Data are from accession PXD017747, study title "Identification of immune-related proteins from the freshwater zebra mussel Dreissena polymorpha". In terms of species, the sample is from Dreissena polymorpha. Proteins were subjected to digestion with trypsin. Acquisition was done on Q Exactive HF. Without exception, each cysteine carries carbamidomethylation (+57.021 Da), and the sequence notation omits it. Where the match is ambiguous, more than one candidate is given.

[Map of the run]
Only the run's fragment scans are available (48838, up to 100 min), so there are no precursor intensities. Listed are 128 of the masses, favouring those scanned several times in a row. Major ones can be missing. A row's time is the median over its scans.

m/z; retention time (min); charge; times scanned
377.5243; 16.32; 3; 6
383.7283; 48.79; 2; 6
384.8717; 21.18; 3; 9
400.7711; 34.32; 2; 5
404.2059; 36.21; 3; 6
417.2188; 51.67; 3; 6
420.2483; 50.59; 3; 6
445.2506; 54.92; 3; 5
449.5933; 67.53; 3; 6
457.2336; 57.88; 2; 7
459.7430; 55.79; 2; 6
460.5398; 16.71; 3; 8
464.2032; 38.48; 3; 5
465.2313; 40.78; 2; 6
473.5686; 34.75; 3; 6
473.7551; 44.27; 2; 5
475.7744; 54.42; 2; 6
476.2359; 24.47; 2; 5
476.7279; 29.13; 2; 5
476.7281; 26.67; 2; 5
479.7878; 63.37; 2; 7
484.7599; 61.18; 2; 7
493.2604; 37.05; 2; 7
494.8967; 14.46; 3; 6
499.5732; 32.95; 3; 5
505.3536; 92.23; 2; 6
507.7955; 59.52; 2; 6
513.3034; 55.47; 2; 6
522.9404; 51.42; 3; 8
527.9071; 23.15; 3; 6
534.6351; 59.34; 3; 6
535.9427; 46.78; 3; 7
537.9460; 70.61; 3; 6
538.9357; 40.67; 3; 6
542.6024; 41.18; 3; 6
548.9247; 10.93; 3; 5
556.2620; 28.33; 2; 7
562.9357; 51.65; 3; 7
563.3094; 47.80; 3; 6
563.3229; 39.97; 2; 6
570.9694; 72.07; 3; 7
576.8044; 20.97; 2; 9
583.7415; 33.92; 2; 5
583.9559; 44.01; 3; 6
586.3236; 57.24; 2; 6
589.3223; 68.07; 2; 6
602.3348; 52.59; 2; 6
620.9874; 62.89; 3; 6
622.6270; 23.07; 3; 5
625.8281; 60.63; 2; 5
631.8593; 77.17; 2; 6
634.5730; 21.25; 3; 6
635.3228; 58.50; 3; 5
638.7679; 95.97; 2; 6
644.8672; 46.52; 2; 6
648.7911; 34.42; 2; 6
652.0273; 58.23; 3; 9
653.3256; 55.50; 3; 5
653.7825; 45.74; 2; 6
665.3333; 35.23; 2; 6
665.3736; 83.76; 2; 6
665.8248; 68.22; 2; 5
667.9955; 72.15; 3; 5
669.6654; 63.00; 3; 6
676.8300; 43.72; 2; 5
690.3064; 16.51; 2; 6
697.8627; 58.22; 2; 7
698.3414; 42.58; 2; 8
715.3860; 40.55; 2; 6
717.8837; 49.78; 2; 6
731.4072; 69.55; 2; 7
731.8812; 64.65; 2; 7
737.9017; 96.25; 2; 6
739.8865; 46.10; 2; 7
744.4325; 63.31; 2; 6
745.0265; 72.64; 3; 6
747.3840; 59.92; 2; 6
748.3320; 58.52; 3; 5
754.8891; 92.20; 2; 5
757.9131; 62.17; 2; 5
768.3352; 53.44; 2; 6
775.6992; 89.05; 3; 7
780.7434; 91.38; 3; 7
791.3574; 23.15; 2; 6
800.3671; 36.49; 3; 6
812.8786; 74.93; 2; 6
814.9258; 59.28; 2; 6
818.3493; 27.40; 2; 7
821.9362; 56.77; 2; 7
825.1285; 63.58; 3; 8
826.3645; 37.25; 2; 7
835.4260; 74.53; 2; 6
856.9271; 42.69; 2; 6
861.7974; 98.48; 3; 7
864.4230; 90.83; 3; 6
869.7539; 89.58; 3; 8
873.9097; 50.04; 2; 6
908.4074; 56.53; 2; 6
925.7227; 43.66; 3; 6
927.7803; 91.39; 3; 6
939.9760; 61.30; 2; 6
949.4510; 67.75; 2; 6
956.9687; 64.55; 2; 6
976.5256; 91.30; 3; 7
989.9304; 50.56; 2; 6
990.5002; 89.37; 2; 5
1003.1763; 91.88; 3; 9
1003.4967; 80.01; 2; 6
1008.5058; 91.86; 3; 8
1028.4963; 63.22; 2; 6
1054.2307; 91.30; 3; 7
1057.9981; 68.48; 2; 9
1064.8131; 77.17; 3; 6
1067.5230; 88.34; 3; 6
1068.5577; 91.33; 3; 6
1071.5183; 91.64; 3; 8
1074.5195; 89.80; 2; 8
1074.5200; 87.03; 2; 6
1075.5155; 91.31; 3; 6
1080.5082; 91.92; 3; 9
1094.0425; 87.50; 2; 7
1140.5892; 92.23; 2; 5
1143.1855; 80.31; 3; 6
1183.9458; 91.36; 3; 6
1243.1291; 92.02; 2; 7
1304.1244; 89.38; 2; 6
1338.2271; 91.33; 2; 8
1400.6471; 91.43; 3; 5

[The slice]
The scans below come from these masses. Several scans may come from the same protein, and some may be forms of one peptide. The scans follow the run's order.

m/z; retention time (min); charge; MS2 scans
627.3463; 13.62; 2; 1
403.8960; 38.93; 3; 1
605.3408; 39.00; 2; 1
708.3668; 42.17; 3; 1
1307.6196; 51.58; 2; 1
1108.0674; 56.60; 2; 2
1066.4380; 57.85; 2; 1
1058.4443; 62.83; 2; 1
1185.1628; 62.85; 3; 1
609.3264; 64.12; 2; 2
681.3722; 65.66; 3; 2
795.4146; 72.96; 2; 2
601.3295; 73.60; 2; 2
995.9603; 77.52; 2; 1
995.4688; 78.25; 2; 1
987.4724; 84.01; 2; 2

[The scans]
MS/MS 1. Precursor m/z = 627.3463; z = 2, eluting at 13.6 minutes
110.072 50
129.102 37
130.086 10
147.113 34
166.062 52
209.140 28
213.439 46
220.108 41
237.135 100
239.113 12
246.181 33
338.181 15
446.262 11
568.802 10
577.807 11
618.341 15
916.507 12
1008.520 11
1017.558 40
Fragment annotation: 147.113 = y(1) +K | 246.181 = y(2) +V | 446.262 = y(4) +AE | 916.507 = y(9) | 1017.558 = y(10) +T | 577.807 = y(11)²⁺ +H | 237.135 = b(2) +VH | 338.181 = b(3) +T | 1008.520 = b(10) | 129.102 = y(1)-H2O | 130.086 = y(1)-NH3 | 568.802 = y(11)-H2O²⁺ | 209.140 = a(2) | 618.341 = precursor-H2O²⁺ | 239.113 = HT internal | 110.072 = imm H
Match: VHTKDAGVAEVK
Assignment confidence: 99%
Source protein: Uncharacterized protein (DPMN_118122, A0A9D4JN80)

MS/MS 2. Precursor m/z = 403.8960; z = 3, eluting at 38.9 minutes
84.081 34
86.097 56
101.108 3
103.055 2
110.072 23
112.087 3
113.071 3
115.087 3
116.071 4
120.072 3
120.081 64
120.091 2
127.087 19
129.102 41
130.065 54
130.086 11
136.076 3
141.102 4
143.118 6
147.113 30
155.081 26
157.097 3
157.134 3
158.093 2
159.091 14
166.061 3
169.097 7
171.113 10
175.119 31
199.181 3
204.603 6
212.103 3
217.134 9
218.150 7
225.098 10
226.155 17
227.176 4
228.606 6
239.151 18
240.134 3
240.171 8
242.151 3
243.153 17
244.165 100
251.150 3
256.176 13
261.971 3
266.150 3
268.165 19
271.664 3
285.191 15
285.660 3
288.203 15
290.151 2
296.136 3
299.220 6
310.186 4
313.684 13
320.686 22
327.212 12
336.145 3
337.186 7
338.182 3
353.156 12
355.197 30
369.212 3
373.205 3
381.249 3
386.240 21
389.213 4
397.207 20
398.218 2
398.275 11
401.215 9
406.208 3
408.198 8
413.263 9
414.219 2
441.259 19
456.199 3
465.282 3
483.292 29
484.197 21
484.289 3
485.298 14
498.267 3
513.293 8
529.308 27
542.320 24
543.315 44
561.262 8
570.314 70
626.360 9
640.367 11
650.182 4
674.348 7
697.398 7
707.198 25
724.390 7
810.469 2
Fragment annotation: 147.113 = y(1) +K | 244.165 = y(2) +P | 373.205 = y(3) +E | 543.315 = y(5) +GL | 640.367 = y(6) +P | 320.686 = y(6)²⁺ | 256.176 = b(2) +VR | 327.212 = b(3) +A | 513.293 = b(4) +W | 570.314 = b(5) +G | 285.660 = b(5)²⁺ | 724.390 = b(7) +PG | 129.102 = y(1)-H2O | 130.086 = y(1)-NH3 | 226.155 = y(2)-H2O | 355.197 = y(3)-H2O | 239.151 = b(2)-NH3 | 120.081 = b(2)-NH3²⁺ | 310.186 = b(3)-NH3 | 299.220 = a(3) | 485.298 = a(4) | 542.320 = a(5) | 398.218 = precursor-NH3³⁺ | 127.087 = GP-CO internal | 143.118 = GL-CO internal | 155.081 = GP internal | 171.113 = GL internal | 212.103 = GPG internal | 268.165 = PGL internal | 397.207 = PGLE internal | 84.081 = imm K-NH3 | 86.097 = imm L/I | 101.108 = imm K | 112.087 = imm R-NH3 | 159.091 = imm W
Match: VRAWGPGLEPK
Assignment confidence: 99%
Source protein: Uncharacterized protein (DPMN_118122, A0A9D4JN80)
Further peaks fit a co-eluting peptide: SHAGMPFPPAAK, 3+, precursor 404.21. Ions: 218.150 = y(2) | 225.098 = b(2) | 296.136 = b(3) | 353.156 = b(4) | 386.240 = y(4) | 483.292 = y(5) | 484.197 = b(5)

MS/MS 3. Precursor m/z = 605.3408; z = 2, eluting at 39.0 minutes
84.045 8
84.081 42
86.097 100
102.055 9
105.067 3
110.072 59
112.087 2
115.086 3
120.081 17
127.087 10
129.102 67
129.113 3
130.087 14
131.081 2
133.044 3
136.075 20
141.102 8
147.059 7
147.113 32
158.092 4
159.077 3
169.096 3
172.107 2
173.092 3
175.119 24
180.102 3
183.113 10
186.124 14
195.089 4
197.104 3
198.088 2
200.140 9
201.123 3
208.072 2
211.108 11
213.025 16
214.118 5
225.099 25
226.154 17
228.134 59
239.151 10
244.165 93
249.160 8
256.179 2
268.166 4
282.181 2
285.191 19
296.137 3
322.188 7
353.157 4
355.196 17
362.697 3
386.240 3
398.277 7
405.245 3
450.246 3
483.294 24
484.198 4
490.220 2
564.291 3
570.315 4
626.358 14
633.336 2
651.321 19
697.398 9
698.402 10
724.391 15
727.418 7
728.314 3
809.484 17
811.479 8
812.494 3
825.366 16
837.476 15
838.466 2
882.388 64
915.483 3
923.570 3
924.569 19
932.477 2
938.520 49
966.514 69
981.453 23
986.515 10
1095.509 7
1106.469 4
Same neutral mass as scan 2, at another charge and at about the same time. The peaks in common include that scan's b(2), b(5), b(7), y(1) and y(2).
Fragment annotation: 147.113 = y(1) +K | 244.165 = y(2) +P | 697.398 = y(7) | 256.179 = b(2) +VR | 570.315 = b(5) +AWG | 724.391 = b(7) +PG | 362.697 = b(7)²⁺ | 837.476 = b(8) +L | 966.514 = b(9) +E | 129.102 = y(1)-H2O | 130.087 = y(1)-NH3 | 226.154 = y(2)-H2O | 355.196 = y(3)-H2O | 239.151 = b(2)-NH3 | 809.484 = a(8) | 938.520 = a(9) | 268.166 = PGL internal | 84.045 = imm E-H2O | 84.081 = imm K-NH3 | 86.097 = imm L/I | 102.055 = imm E | 112.087 = imm R-NH3 | 129.113 = imm R
Match: VRAWGPGLEPK
Assignment confidence: 99%
Source protein: Uncharacterized protein (DPMN_118122, A0A9D4JN80)
Further peaks fit a co-eluting peptide: SHAGMPFPPAAK, 2+, precursor 605.81. Ions: 225.099 = b(2) | 296.137 = b(3) | 353.157 = b(4) | 386.240 = y(4) | 483.294 = y(5) | 484.198 = b(5) | 727.418 = y(7) | 728.314 = b(7) | 915.483 = y(9) | 986.515 = y(10)

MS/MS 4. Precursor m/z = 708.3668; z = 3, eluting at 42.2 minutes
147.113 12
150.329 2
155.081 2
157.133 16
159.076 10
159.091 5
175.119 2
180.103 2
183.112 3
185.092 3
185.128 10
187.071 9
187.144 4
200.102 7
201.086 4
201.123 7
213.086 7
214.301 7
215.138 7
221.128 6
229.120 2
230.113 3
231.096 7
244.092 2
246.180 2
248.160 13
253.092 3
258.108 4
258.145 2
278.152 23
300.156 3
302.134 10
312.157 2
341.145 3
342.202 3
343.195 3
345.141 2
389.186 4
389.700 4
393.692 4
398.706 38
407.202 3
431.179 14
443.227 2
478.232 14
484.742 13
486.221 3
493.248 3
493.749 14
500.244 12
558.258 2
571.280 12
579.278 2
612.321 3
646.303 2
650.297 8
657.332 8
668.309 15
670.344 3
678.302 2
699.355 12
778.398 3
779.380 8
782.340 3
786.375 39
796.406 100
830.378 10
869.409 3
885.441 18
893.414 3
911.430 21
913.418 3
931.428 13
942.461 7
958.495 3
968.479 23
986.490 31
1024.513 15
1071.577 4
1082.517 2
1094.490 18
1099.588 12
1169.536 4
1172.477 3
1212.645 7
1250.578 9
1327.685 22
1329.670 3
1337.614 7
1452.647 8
Fragment annotation: 147.113 = y(1) +K | 278.152 = y(4)²⁺ +HRD | 612.321 = y(5) +G | 699.355 = y(6) +S | 796.406 = y(7) +P | 398.706 = y(7)²⁺ | 911.430 = y(8) +D | 1024.513 = y(9) +L | 187.071 = b(2) +DA | 244.092 = b(3) +G | 558.258 = b(6) +RGT | 657.332 = b(7) +V | 786.375 = b(8) +E | 393.692 = b(8)²⁺ | 885.441 = b(9) +V | 443.227 = b(9)²⁺ | 986.490 = b(10) +T | 493.749 = b(10)²⁺ | 1099.588 = b(11) +I | 1212.645 = b(12) +L | 1327.685 = b(13) +D | 778.398 = y(7)-H2O | 779.380 = y(7)-NH3 | 389.700 = y(7)-H2O²⁺ | 893.414 = y(8)-H2O | 968.479 = b(10)-H2O | 484.742 = b(10)-H2O²⁺ | 159.076 = a(2) | 958.495 = a(10) | 1071.577 = a(11) | 183.112 = TV-H2O internal | 185.092 = PS internal | 187.144 = TI-CO internal | 201.123 = TV internal | 213.086 = DP internal | 215.138 = TI internal | 229.120 = VE internal | 258.145 = GTV internal | 342.202 = ILD internal | 650.297 = PSGHRD internal
Match: DAGRGTVEVTILDPSGHRDK
Assignment confidence: 99%
Source protein: Uncharacterized protein (DPMN_118122, A0A9D4JN80)

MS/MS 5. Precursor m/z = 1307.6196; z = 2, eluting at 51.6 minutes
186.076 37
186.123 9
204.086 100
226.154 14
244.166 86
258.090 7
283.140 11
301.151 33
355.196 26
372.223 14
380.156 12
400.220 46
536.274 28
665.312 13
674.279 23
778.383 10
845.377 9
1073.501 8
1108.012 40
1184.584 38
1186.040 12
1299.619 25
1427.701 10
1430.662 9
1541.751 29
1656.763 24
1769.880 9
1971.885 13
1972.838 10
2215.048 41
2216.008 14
Fragment annotation: 244.166 = y(2) +PK | 536.274 = y(4) +YE | 665.312 = y(5) +E | 778.383 = y(6) +I | 1184.584 = y(10) | 1299.619 = y(11) +D | 1427.701 = y(12) +K | 1541.751 = y(13) +N | 1656.763 = y(14) +D | 1769.880 = y(15) +I | 2215.048 = y(19) | 1108.012 = y(19)²⁺ | 186.123 = b(2) +GK | 301.151 = b(3) +D | 400.220 = b(4) +V | 845.377 = b(8) | 1073.501 = b(10) +ID | 1430.662 = b(13) +NKD | 1186.040 = b(21)²⁺ | 226.154 = y(2)-H2O | 355.196 = y(3)-H2O | 283.140 = b(3)-H2O | 372.223 = a(4) | 258.090 = PC internal | 674.279 = PCSTID internal
Match: GKDVPCSTIDNKDGTFTIEYEPK
Assignment confidence: 99%
Source protein: Uncharacterized protein (DPMN_118122, A0A9D4JN80)

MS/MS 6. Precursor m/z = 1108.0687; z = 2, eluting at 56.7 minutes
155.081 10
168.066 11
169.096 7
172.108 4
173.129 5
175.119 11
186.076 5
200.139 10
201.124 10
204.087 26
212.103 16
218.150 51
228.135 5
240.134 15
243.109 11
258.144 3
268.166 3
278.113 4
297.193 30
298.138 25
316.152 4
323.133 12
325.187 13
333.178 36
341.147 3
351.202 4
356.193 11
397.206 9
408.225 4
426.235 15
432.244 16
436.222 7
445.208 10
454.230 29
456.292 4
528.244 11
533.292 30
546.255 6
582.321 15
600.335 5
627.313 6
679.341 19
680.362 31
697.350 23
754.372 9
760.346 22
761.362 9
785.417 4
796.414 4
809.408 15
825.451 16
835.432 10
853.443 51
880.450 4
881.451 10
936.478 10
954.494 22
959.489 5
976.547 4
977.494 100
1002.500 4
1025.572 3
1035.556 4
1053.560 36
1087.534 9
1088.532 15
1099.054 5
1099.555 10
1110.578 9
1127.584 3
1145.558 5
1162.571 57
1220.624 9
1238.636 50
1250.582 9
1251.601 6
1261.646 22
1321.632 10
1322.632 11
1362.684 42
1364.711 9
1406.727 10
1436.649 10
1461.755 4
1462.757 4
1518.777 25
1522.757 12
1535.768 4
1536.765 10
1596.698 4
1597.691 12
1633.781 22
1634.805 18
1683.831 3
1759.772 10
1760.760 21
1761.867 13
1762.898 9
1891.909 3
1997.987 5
Fragment annotation: 218.150 = y(2) +AK | 333.178 = y(3) +D | 432.244 = y(4) +V | 533.292 = y(5) +T | 680.362 = y(6) +F | 809.408 = y(7) +E | 880.450 = y(8) +A | 977.494 = y(9) +P | 1162.571 = y(11) +GQ | 1261.646 = y(12) +V | 1362.684 = y(13) +T | 1461.755 = y(14) +V | 1518.777 = y(15) +G | 881.451 = y(17)²⁺ +KD | 155.081 = b(2) +GP | 212.103 = b(3) +G | 325.187 = b(4) +L | 454.230 = b(5) +E | 582.321 = b(6) +K | 697.350 = b(7) +D | 754.372 = b(8) +G | 853.443 = b(9) +V | 954.494 = b(10) +T | 1053.560 = b(11) +V | 1110.578 = b(12) +G | 1238.636 = b(13) +Q | 1406.727 = b(15) +PA | 1535.768 = b(16) +E | 1997.987 = b(20) | 200.139 = y(2)-H2O | 201.124 = y(2)-NH3 | 316.152 = y(3)-NH3 | 959.489 = y(9)-H2O | 1087.534 = y(10)-H2O | 1088.532 = y(10)-NH3 | 1145.558 = y(11)-NH3 | 436.222 = b(5)-H2O | 679.341 = b(7)-H2O | 835.432 = b(9)-H2O | 936.478 = b(10)-H2O | 1035.556 = b(11)-H2O | 1220.624 = b(13)-H2O | 297.193 = a(4) | 426.235 = a(5) | 825.451 = a(9) | 1099.054 = precursor-H2O²⁺ | 1099.555 = precursor-NH3²⁺ | 169.096 = PA internal | 240.134 = EK-H2O internal | 258.144 = EK internal | 268.166 = PGL internal | 298.138 = PAE internal | 397.206 = PGLE internal | 445.208 = PAEF internal | 546.255 = PAEFT internal | 1462.757 = y(14) M+1
Match: GPGLEKDGVTVGQPAEFTVDAK
Assignment confidence: 99%
Source protein: Uncharacterized protein (DPMN_118122, A0A9D4JN80)

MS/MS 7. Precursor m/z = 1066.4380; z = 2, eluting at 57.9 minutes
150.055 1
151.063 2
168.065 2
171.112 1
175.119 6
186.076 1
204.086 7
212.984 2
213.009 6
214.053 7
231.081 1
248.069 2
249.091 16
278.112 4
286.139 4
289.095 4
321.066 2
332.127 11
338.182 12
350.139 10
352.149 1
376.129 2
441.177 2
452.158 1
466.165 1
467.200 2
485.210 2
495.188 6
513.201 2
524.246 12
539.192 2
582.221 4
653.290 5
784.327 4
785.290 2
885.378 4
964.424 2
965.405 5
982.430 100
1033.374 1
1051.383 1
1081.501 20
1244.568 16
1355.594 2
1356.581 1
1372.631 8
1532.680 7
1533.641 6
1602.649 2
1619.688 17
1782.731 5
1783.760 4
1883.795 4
Fragment annotation: 175.119 = y(1) +R | 338.182 = y(2) +Y | 524.246 = y(4) +GE | 653.290 = y(5) +E | 784.327 = y(6) +M | 885.378 = y(7) +T | 982.430 = y(8) +P | 1081.501 = y(9) +V | 1244.568 = y(10) +Y | 1372.631 = y(11) +Q | 1619.688 = y(13) +SC | 1782.731 = y(14) +Y | 1883.795 = y(15) +T | 249.091 = b(2) +TM[Oxidation] | 350.139 = b(3) +T | 513.201 = b(4) +Y | 1051.383 = b(8) | 964.424 = y(8)-H2O | 965.405 = y(8)-NH3 | 1355.594 = y(11)-NH3 | 1602.649 = y(13)-NH3 | 231.081 = b(2)-H2O | 286.139 = b(3)-CH4SO | 332.127 = b(3)-H2O | 495.188 = b(4)-H2O | 582.221 = b(5)-H2O | 1033.374 = b(8)-H2O | 485.210 = a(4) | 248.069 = SC internal | 289.095 = CQ internal | 352.149 = TYS internal | 376.129 = SCQ internal | 452.158 = CQY internal | 539.192 = YSCQ internal
Match: TM[Oxidation]TYSCQYVPTMEGEYR
Assignment confidence: 99%
Source protein: Uncharacterized protein (DPMN_118122, A0A9D4JN80)

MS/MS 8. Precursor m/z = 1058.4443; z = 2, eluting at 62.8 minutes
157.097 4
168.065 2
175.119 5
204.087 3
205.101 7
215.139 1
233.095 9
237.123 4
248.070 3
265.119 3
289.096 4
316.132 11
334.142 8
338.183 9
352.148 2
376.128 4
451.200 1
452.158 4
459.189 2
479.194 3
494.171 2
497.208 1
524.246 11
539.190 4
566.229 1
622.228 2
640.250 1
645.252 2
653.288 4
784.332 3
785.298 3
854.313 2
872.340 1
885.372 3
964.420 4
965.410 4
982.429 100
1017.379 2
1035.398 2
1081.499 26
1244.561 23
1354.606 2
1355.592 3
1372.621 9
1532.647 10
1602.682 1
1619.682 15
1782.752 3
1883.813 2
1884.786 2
Against scan 7, the neutral mass is about 15.99 Da lighter. Shared peaks include that scan's y(7), y(8), y(9), y(10), y(11), y(13), y(14) and y(15). Shifted by that mass: scan 7's b(4) to 497.208, b(8) to 1035.398.
Fragment annotation: 175.119 = y(1) +R | 338.183 = y(2) +Y | 524.246 = y(4) +GE | 653.288 = y(5) +E | 784.332 = y(6) +M | 885.372 = y(7) +T | 982.429 = y(8) +P | 1081.499 = y(9) +V | 1244.561 = y(10) +Y | 1372.621 = y(11) +Q | 1532.647 = y(12) +C | 1619.682 = y(13) +S | 1782.752 = y(14) +Y | 1883.813 = y(15) +T | 233.095 = b(2) +TM | 334.142 = b(3) +T | 497.208 = b(4) +Y | 872.340 = b(7) +SCQ | 1035.398 = b(8) +Y | 964.420 = y(8)-H2O | 965.410 = y(8)-NH3 | 1354.606 = y(11)-H2O | 1355.592 = y(11)-NH3 | 316.132 = b(3)-H2O | 479.194 = b(4)-H2O | 566.229 = b(5)-H2O | 854.313 = b(7)-H2O | 1017.379 = b(8)-H2O | 205.101 = a(2) | 237.123 = TY-CO internal | 248.070 = SC internal | 265.119 = TY internal | 289.096 = CQ internal | 352.148 = TYS internal | 376.128 = SCQ internal | 452.158 = CQY internal | 459.189 = PTME internal | 539.190 = YSCQ internal | 645.252 = PTMEGE internal
Match: TMTYSCQYVPTMEGEYR
Assignment confidence: 99%
Source protein: Uncharacterized protein (DPMN_118122, A0A9D4JN80)

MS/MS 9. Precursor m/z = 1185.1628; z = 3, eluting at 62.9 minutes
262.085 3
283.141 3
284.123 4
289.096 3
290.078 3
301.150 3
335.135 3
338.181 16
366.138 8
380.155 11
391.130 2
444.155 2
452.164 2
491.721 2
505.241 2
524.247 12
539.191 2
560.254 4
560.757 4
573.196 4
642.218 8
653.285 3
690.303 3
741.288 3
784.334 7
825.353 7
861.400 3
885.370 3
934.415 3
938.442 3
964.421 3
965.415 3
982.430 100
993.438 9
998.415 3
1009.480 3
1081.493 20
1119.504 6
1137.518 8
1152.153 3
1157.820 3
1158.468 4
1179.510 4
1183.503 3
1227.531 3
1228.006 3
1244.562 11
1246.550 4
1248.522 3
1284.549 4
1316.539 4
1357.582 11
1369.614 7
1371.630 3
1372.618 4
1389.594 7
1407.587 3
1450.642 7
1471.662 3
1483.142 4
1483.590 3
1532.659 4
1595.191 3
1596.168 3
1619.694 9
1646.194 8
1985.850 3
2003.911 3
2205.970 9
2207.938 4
Against scan 7, this peptide measures about 1421.61 Da heavier. Shared peaks include that scan's y(5), y(6), y(7), y(8), y(9), y(10), y(11) and y(13).
Fragment annotation: 338.181 = y(2) +YR | 524.247 = y(4) +GE | 653.285 = y(5) +E | 784.334 = y(6) +M | 885.370 = y(7) +T | 982.430 = y(8) +P | 491.721 = y(8)²⁺ | 1081.493 = y(9) +V | 1244.562 = y(10) +Y | 1372.618 = y(11) +Q | 1532.659 = y(12) +C | 1619.694 = y(13) +S | 1389.594 = y(22)²⁺ | 301.150 = b(3) +QAT | 964.421 = y(8)-H2O | 965.415 = y(8)-NH3 | 1227.531 = y(10)-NH3 | 1357.582 = y(22)-CH4SO²⁺ | 283.141 = b(3)-H2O | 284.123 = b(3)-NH3 | 444.155 = b(4)-NH3 | 573.196 = b(5)-NH3 | 1228.006 = b(20)-H2O²⁺ | 1179.510 = precursor-NH3³⁺ | 262.085 = TC internal | 289.096 = CQ internal | 391.130 = TCE internal | 539.191 = YSCQ internal
Match: QATCESVFNNDRTM[Oxidation]TYSCQYVPTMEGEYR
Assignment confidence: 90%
Source protein: Uncharacterized protein (DPMN_118122, A0A9D4JN80)

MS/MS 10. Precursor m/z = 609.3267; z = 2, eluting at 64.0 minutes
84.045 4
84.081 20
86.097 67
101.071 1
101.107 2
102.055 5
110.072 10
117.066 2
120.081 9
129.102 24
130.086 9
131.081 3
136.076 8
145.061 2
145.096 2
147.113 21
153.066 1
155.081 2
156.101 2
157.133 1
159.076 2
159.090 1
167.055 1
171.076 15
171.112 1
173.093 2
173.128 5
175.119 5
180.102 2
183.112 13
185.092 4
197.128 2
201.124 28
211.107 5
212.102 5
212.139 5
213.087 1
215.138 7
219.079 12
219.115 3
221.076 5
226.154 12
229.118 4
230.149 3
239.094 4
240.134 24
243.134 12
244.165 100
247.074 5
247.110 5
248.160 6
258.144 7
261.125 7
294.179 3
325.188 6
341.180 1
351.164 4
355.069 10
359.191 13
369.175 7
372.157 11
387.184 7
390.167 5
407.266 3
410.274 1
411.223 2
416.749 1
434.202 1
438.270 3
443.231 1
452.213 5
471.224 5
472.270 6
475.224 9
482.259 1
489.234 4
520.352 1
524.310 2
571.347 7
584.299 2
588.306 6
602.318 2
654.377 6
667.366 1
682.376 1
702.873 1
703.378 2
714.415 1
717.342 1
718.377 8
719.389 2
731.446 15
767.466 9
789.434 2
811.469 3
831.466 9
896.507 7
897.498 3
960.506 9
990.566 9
Fragment annotation: 147.113 = y(1) +K | 244.165 = y(2) +P | 359.191 = y(3) +D | 472.270 = y(4) +L | 571.347 = y(5) +V | 718.377 = y(6) +M[Oxidation] | 831.466 = y(7) +I | 960.506 = y(8) +E | 145.061 = b(2) +GS | 258.144 = b(3) +L | 387.184 = b(4) +E | 129.102 = y(1)-H2O | 130.086 = y(1)-NH3 | 226.154 = y(2)-H2O | 341.180 = y(3)-H2O | 654.377 = y(6)-CH4SO | 767.466 = y(7)-CH4SO | 896.507 = y(8)-CH4SO | 240.134 = b(3)-H2O | 369.175 = b(4)-H2O | 482.259 = b(5)-H2O | 682.376 = b(7)-CH4SO | 117.066 = a(2) | 230.149 = a(3) | 173.128 = SL-CO internal | 183.112 = SL-H2O internal | 185.092 = DP-CO internal | 201.124 = SL internal | 213.087 = DP internal | 215.138 = LE-CO internal | 219.115 = M[Oxidation]V-CO internal | 229.118 = LD internal | 243.134 = LE internal | 247.110 = M[Oxidation]V internal | 261.125 = IM[Oxidation] internal | 372.157 = EIM[Oxidation]-H2O internal | 390.167 = EIM[Oxidation] internal | 475.224 = M[Oxidation]VLD internal | 489.234 = EIM[Oxidation]V internal | 84.045 = imm E-H2O | 84.081 = imm K-NH3 | 86.097 = imm L/I | 101.107 = imm K | 102.055 = imm E
Match: GSLEIM[Oxidation]VLDPK
Assignment confidence: 99%
Source protein: Uncharacterized protein (DPMN_118122, A0A9D4JN80)

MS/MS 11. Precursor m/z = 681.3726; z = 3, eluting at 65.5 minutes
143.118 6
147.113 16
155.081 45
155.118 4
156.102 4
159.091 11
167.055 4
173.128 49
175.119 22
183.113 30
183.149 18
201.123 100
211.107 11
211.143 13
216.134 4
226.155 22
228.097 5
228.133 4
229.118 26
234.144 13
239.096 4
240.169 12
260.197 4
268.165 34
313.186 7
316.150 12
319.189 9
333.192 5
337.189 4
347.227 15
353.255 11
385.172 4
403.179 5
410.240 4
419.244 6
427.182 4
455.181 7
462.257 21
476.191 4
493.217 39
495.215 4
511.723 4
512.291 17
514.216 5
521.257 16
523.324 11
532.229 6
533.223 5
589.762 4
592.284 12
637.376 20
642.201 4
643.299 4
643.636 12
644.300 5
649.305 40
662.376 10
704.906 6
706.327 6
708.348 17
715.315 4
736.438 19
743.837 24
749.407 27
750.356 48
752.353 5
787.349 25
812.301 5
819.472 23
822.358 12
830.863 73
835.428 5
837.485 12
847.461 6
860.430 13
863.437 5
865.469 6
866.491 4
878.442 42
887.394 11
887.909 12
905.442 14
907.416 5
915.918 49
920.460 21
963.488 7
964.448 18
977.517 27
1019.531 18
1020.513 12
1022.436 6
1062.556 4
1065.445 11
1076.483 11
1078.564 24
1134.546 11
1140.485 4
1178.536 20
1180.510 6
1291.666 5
Fragment annotation: 147.113 = y(1) +K | 234.144 = y(2) +S | 347.227 = y(3) +L | 462.257 = y(4) +D | 662.376 = y(6) +SI | 749.407 = y(7) +S | 878.442 = y(8) +E | 977.517 = y(9) +V | 1078.564 = y(10) +T | 1291.666 = y(12) +NV | 229.118 = b(2) +EV | 865.469 = b(8) | 216.134 = y(2)-H2O | 860.430 = y(8)-H2O | 211.107 = b(2)-H2O | 847.461 = b(8)-H2O | 201.123 = a(2) | 837.485 = a(8) | 313.186 = PKS internal | 316.150 = VES internal | 403.179 = VESS internal | 410.240 = PKSP internal | 523.324 = PKSPI internal
Match: EVPKSPINVTVESSIDLSK
Assignment confidence: 99%
Source protein: Uncharacterized protein (DPMN_118122, A0A9D4JN80)

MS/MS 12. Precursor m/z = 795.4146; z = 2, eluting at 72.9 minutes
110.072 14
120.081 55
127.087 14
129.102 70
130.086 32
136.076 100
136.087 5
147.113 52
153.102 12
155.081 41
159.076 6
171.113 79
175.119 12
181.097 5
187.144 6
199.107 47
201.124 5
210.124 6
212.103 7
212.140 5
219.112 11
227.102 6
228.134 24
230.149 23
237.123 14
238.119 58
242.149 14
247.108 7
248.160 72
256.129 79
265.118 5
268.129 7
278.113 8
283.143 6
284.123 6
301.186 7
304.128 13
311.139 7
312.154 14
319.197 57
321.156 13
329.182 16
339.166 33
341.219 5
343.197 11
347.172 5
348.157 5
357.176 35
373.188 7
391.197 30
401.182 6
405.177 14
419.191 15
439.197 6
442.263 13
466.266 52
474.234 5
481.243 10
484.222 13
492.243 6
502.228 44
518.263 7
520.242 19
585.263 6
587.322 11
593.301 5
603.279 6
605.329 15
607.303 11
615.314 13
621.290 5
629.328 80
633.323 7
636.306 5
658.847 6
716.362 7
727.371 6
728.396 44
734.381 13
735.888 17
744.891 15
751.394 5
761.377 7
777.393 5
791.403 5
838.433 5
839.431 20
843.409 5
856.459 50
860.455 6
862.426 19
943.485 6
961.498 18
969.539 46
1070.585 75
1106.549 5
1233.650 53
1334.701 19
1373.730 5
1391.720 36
Fragment annotation: 147.113 = y(1) +K | 248.160 = y(2) +T | 319.197 = y(3) +A | 466.266 = y(4) +F | 629.328 = y(5) +Y | 728.396 = y(6) +V | 856.459 = y(7) +Q | 969.539 = y(8) +I | 1070.585 = y(9) +T | 1233.650 = y(10) +Y | 1334.701 = y(11) +T | 1391.720 = y(12) +G | 744.891 = y(13)²⁺ +P | 199.107 = b(2) +TP | 256.129 = b(3) +G | 357.176 = b(4) +T | 520.242 = b(5) +Y | 621.290 = b(6) +T | 862.426 = b(8) +IQ | 961.498 = b(9) +V | 129.102 = y(1)-H2O | 130.086 = y(1)-NH3 | 230.149 = y(2)-H2O | 301.186 = y(3)-H2O | 839.431 = y(7)-NH3 | 658.847 = y(11)-H2O²⁺ | 735.888 = y(13)-H2O²⁺ | 181.097 = b(2)-H2O | 238.119 = b(3)-H2O | 339.166 = b(4)-H2O | 502.228 = b(5)-H2O | 603.279 = b(6)-H2O | 716.362 = b(7)-H2O | 943.485 = b(9)-H2O | 1106.549 = b(10)-H2O | 171.113 = a(2) | 228.134 = a(3) | 329.182 = a(4) | 492.243 = a(5) | 127.087 = PG-CO internal | 155.081 = PG internal | 159.076 = GT internal | 219.112 = FA internal | 237.123 = TY-CO internal | 242.149 = IQ internal | 247.108 = TY-H2O internal | 265.118 = TY internal | 283.143 = YF-CO internal | 311.139 = YF internal | 341.219 = IQV internal | 343.197 = TIQ internal | 391.197 = QVY internal | 419.191 = PGTY internal | 442.263 = TIQV internal | 481.243 = VYFA internal | 633.323 = PGTYTI internal | 120.081 = imm F | 136.076 = imm Y
Match: TPGTYTIQVYFATK
Assignment confidence: 99%
Source protein: Uncharacterized protein (DPMN_118122, A0A9D4JN80)

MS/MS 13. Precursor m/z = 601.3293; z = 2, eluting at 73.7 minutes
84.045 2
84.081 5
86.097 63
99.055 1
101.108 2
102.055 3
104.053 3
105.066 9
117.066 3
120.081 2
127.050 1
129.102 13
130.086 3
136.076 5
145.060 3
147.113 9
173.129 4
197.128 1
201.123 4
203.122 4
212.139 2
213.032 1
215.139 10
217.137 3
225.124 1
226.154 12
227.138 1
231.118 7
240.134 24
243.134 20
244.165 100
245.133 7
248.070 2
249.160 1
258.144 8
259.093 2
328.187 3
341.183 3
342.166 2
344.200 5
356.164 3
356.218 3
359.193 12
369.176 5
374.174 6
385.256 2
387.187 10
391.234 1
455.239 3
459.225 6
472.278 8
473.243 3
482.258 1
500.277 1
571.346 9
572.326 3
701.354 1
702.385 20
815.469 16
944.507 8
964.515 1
Compared with scan 10, the neutral mass is about 15.99 Da lighter. The peaks in common include that scan's b(2), b(3), b(4), y(1), y(2), y(3), y(4) and y(5). Shifted by that mass: that scan's y(6) to 702.385, y(7) to 815.469, y(8) to 944.507.
Fragment annotation: 147.113 = y(1) +K | 244.165 = y(2) +P | 359.193 = y(3) +D | 472.278 = y(4) +L | 571.346 = y(5) +V | 702.385 = y(6) +M | 815.469 = y(7) +I | 944.507 = y(8) +E | 145.060 = b(2) +GS | 258.144 = b(3) +L | 387.187 = b(4) +E | 500.277 = b(5) +I | 129.102 = y(1)-H2O | 130.086 = y(1)-NH3 | 226.154 = y(2)-H2O | 227.138 = y(2)-NH3 | 341.183 = y(3)-H2O | 342.166 = y(3)-NH3 | 127.050 = b(2)-H2O | 240.134 = b(3)-H2O | 369.176 = b(4)-H2O | 482.258 = b(5)-H2O | 117.066 = a(2) | 173.129 = SL-CO internal | 201.123 = SL internal | 203.122 = MV-CO internal | 215.139 = LE-CO internal | 217.137 = IM-CO internal | 225.124 = LE-H2O internal | 231.118 = MV internal | 243.134 = LE internal | 245.133 = IM internal | 328.187 = VLD internal | 344.200 = IMV internal | 356.164 = EIM-H2O internal | 356.218 = LEI internal | 374.174 = EIM internal | 459.225 = MVLD internal | 473.243 = EIMV internal | 84.045 = imm E-H2O | 84.081 = imm K-NH3 | 86.097 = imm L/I | 101.108 = imm K | 102.055 = imm E | 104.053 = imm M
Match: GSLEIMVLDPK
Assignment confidence: 99%
Source protein: Uncharacterized protein (DPMN_118122, A0A9D4JN80)

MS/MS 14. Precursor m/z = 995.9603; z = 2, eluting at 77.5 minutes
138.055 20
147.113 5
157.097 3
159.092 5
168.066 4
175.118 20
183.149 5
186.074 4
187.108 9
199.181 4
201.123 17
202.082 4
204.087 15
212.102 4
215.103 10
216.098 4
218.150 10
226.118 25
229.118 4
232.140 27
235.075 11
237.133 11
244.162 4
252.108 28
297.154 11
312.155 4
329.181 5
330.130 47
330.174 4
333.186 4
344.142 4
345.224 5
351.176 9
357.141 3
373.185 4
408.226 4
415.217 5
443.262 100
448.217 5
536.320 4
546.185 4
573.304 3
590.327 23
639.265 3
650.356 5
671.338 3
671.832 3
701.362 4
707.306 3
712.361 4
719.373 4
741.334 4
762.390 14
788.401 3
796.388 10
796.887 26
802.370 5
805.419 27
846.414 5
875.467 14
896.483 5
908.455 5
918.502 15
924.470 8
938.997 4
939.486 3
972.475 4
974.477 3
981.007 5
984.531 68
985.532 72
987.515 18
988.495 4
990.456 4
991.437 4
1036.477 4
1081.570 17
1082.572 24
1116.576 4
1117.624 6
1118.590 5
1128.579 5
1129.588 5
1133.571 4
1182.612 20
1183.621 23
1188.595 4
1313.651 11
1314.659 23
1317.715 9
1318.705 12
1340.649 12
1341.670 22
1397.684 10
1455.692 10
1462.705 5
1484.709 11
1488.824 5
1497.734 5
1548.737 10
Fragment annotation: 147.113 = y(1) +K | 218.150 = y(2) +A | 443.262 = y(4) +PQ | 590.327 = y(5) +F | 805.419 = y(7) +SQ | 918.502 = y(8) +L | 1081.570 = y(9) +Y | 1182.612 = y(10) +T | 1313.651 = y(11) +M | 215.103 = b(2) +VD | 330.130 = b(3) +D | 201.123 = y(2)-NH3 | 329.181 = y(3)-NH3 | 573.304 = y(5)-NH3 | 701.362 = y(6)-NH3 | 788.401 = y(7)-NH3 | 187.108 = a(2) | 297.154 = PQA internal | 373.185 = QFP internal | 1082.572 = y(9) M+1 | 1183.621 = y(10) M+1 | 1314.659 = y(11) M+1
Match: VDDLSM[Oxidation]MTYLSQFPQAK picked at isotope +1
Assignment confidence: 55%
Source protein: Uncharacterized protein (DPMN_118122, A0A9D4JN80), if the peptide is right

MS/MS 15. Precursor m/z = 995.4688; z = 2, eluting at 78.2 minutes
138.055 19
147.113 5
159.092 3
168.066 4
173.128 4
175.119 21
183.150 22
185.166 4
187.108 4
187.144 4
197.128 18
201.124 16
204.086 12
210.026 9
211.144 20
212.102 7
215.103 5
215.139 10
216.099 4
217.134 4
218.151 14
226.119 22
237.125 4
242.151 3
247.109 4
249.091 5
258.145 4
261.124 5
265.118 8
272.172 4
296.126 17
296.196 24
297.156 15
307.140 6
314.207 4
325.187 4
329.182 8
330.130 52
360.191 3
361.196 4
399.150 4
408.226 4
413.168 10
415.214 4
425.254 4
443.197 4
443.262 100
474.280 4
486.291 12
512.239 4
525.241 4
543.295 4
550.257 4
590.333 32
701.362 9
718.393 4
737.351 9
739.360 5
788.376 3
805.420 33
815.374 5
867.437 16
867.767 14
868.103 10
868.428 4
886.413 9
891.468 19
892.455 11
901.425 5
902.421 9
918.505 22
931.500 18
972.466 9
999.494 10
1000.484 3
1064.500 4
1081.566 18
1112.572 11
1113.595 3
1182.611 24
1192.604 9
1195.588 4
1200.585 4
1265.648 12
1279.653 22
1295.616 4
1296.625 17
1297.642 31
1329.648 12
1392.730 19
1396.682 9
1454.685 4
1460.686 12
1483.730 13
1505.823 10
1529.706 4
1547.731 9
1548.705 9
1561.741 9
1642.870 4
Fragment annotation: 147.113 = y(1) +K | 218.151 = y(2) +A | 443.262 = y(4) +PQ | 590.333 = y(5) +F | 718.393 = y(6) +Q | 805.420 = y(7) +S | 918.505 = y(8) +L | 1081.566 = y(9) +Y | 1182.611 = y(10) +T | 1329.648 = y(11) +M[Oxidation] | 1460.686 = y(12) +M | 1547.731 = y(13) +S | 215.103 = b(2) +VD | 330.130 = b(3) +D | 201.124 = y(2)-NH3 | 329.182 = y(3)-NH3 | 425.254 = y(4)-H2O | 701.362 = y(6)-NH3 | 1265.648 = y(11)-CH4SO | 1483.730 = y(13)-CH4SO | 1529.706 = y(13)-H2O | 512.239 = b(5)-H2O | 187.108 = a(2) | 297.156 = PQA internal | 525.241 = M[Oxidation]TYL internal
Match: VDDLSMM[Oxidation]TYLSQFPQAK
Assignment confidence: 98%
Source protein: Uncharacterized protein (DPMN_118122, A0A9D4JN80)

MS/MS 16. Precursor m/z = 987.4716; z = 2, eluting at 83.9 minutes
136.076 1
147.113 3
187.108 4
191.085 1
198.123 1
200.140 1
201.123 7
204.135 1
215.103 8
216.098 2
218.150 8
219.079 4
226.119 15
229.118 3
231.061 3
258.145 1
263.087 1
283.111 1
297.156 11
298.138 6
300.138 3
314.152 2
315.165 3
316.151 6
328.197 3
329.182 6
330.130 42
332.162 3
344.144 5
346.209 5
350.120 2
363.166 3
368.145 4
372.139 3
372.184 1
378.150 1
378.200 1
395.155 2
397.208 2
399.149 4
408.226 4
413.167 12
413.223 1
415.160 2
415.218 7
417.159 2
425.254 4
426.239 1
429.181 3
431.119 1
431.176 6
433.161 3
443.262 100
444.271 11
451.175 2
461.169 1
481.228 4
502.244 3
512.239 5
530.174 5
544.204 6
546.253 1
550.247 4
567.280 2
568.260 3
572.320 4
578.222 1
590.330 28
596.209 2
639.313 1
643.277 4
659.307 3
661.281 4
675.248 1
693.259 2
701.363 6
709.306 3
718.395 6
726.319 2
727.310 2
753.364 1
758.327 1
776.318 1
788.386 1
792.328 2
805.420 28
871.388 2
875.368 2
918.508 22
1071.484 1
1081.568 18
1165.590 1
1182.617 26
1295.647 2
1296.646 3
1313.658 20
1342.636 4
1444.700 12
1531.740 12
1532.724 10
Relative to scan 15, this peptide measures about 15.99 Da lighter. Recurring here: that scan's y(2), y(4), y(5), y(6), y(7), y(8), y(9) and y(10). Moved by the same mass: that scan's y(11) to 1313.658, y(12) to 1444.700, y(13) to 1531.740.
Fragment annotation: 147.113 = y(1) +K | 218.150 = y(2) +A | 346.209 = y(3) +Q | 443.262 = y(4) +P | 590.330 = y(5) +F | 718.395 = y(6) +Q | 805.420 = y(7) +S | 918.508 = y(8) +L | 1081.568 = y(9) +Y | 1182.617 = y(10) +T | 1313.658 = y(11) +M | 1444.700 = y(12) +M | 1531.740 = y(13) +S | 215.103 = b(2) +VD | 330.130 = b(3) +D | 661.281 = b(6) +LSM | 792.328 = b(7) +M | 200.140 = y(2)-H2O | 201.123 = y(2)-NH3 | 328.197 = y(3)-H2O | 329.182 = y(3)-NH3 | 425.254 = y(4)-H2O | 426.239 = y(4)-NH3 | 701.363 = y(6)-NH3 | 1165.590 = y(10)-NH3 | 1295.647 = y(11)-H2O | 512.239 = b(5)-H2O | 643.277 = b(6)-H2O | 875.368 = b(8)-H2O | 187.108 = a(2) | 191.085 = SM-CO internal | 198.123 = PQ-CO internal | 216.098 = SQ internal | 219.079 = SM internal | 226.119 = PQ internal | 229.118 = DL internal | 231.061 = DD internal | 263.087 = MM internal | 297.156 = PQA internal | 298.138 = DLS-H2O internal | 314.152 = LSM-H2O internal | 316.151 = DLS internal | 332.162 = LSM internal | 344.144 = DDL internal | 350.120 = SMM internal | 363.166 = SQF internal | 378.200 = TYL internal | 431.176 = DDLS internal | 136.076 = imm Y | 1296.646 = y(11)-H2O M+1
Match: VDDLSMMTYLSQFPQAK
Assignment confidence: 99%
Source protein: Uncharacterized protein (DPMN_118122, A0A9D4JN80)

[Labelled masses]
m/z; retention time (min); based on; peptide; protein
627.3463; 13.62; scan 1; VHTKDAGVAEVK; Uncharacterized protein (A0A9D4JN80)
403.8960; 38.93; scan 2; VRAWGPGLEPK; Uncharacterized protein (A0A9D4JN80)
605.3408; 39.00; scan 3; VRAWGPGLEPK; Uncharacterized protein (A0A9D4JN80)
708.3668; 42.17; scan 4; DAGRGTVEVTILDPSGHRDK; Uncharacterized protein (A0A9D4JN80)
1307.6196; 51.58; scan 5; GKDVPCSTIDNKDGTFTIEYEPK; Uncharacterized protein (A0A9D4JN80)
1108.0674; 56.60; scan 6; GPGLEKDGVTVGQPAEFTVDAK; Uncharacterized protein (A0A9D4JN80)
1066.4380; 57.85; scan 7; TM[Oxidation]TYSCQYVPTMEGEYR; Uncharacterized protein (A0A9D4JN80)
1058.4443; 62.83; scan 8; TMTYSCQYVPTMEGEYR; Uncharacterized protein (A0A9D4JN80)
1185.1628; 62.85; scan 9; QATCESVFNNDRTM[Oxidation]TYSCQYVPTMEGEYR; Uncharacterized protein (A0A9D4JN80)
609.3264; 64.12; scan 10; GSLEIM[Oxidation]VLDPK; Uncharacterized protein (A0A9D4JN80)
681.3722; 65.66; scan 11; EVPKSPINVTVESSIDLSK; Uncharacterized protein (A0A9D4JN80)
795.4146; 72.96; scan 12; TPGTYTIQVYFATK; Uncharacterized protein (A0A9D4JN80)
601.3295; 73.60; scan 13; GSLEIMVLDPK; Uncharacterized protein (A0A9D4JN80)
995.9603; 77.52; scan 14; VDDLSM[Oxidation]MTYLSQFPQAK picked at isotope +1 (uncertain); Uncharacterized protein (A0A9D4JN80), if the peptide is right
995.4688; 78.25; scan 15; VDDLSMM[Oxidation]TYLSQFPQAK; Uncharacterized protein (A0A9D4JN80)
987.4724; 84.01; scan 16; VDDLSMMTYLSQFPQAK; Uncharacterized protein (A0A9D4JN80)

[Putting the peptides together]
- Scans 1, 2, 3, 4, 5, 6, 7, 8, 9, 10, 11, 12, 13, 15 and 16: 11 peptides of Uncharacterized protein (DPMN_118122, A0A9D4JN80). These scans cover residues 25-41, 57-67, 87-97, 100-128, 183-202, 279-290, 454-475 and 587-642 of its 3838 residues. Scan 14 may belong here too.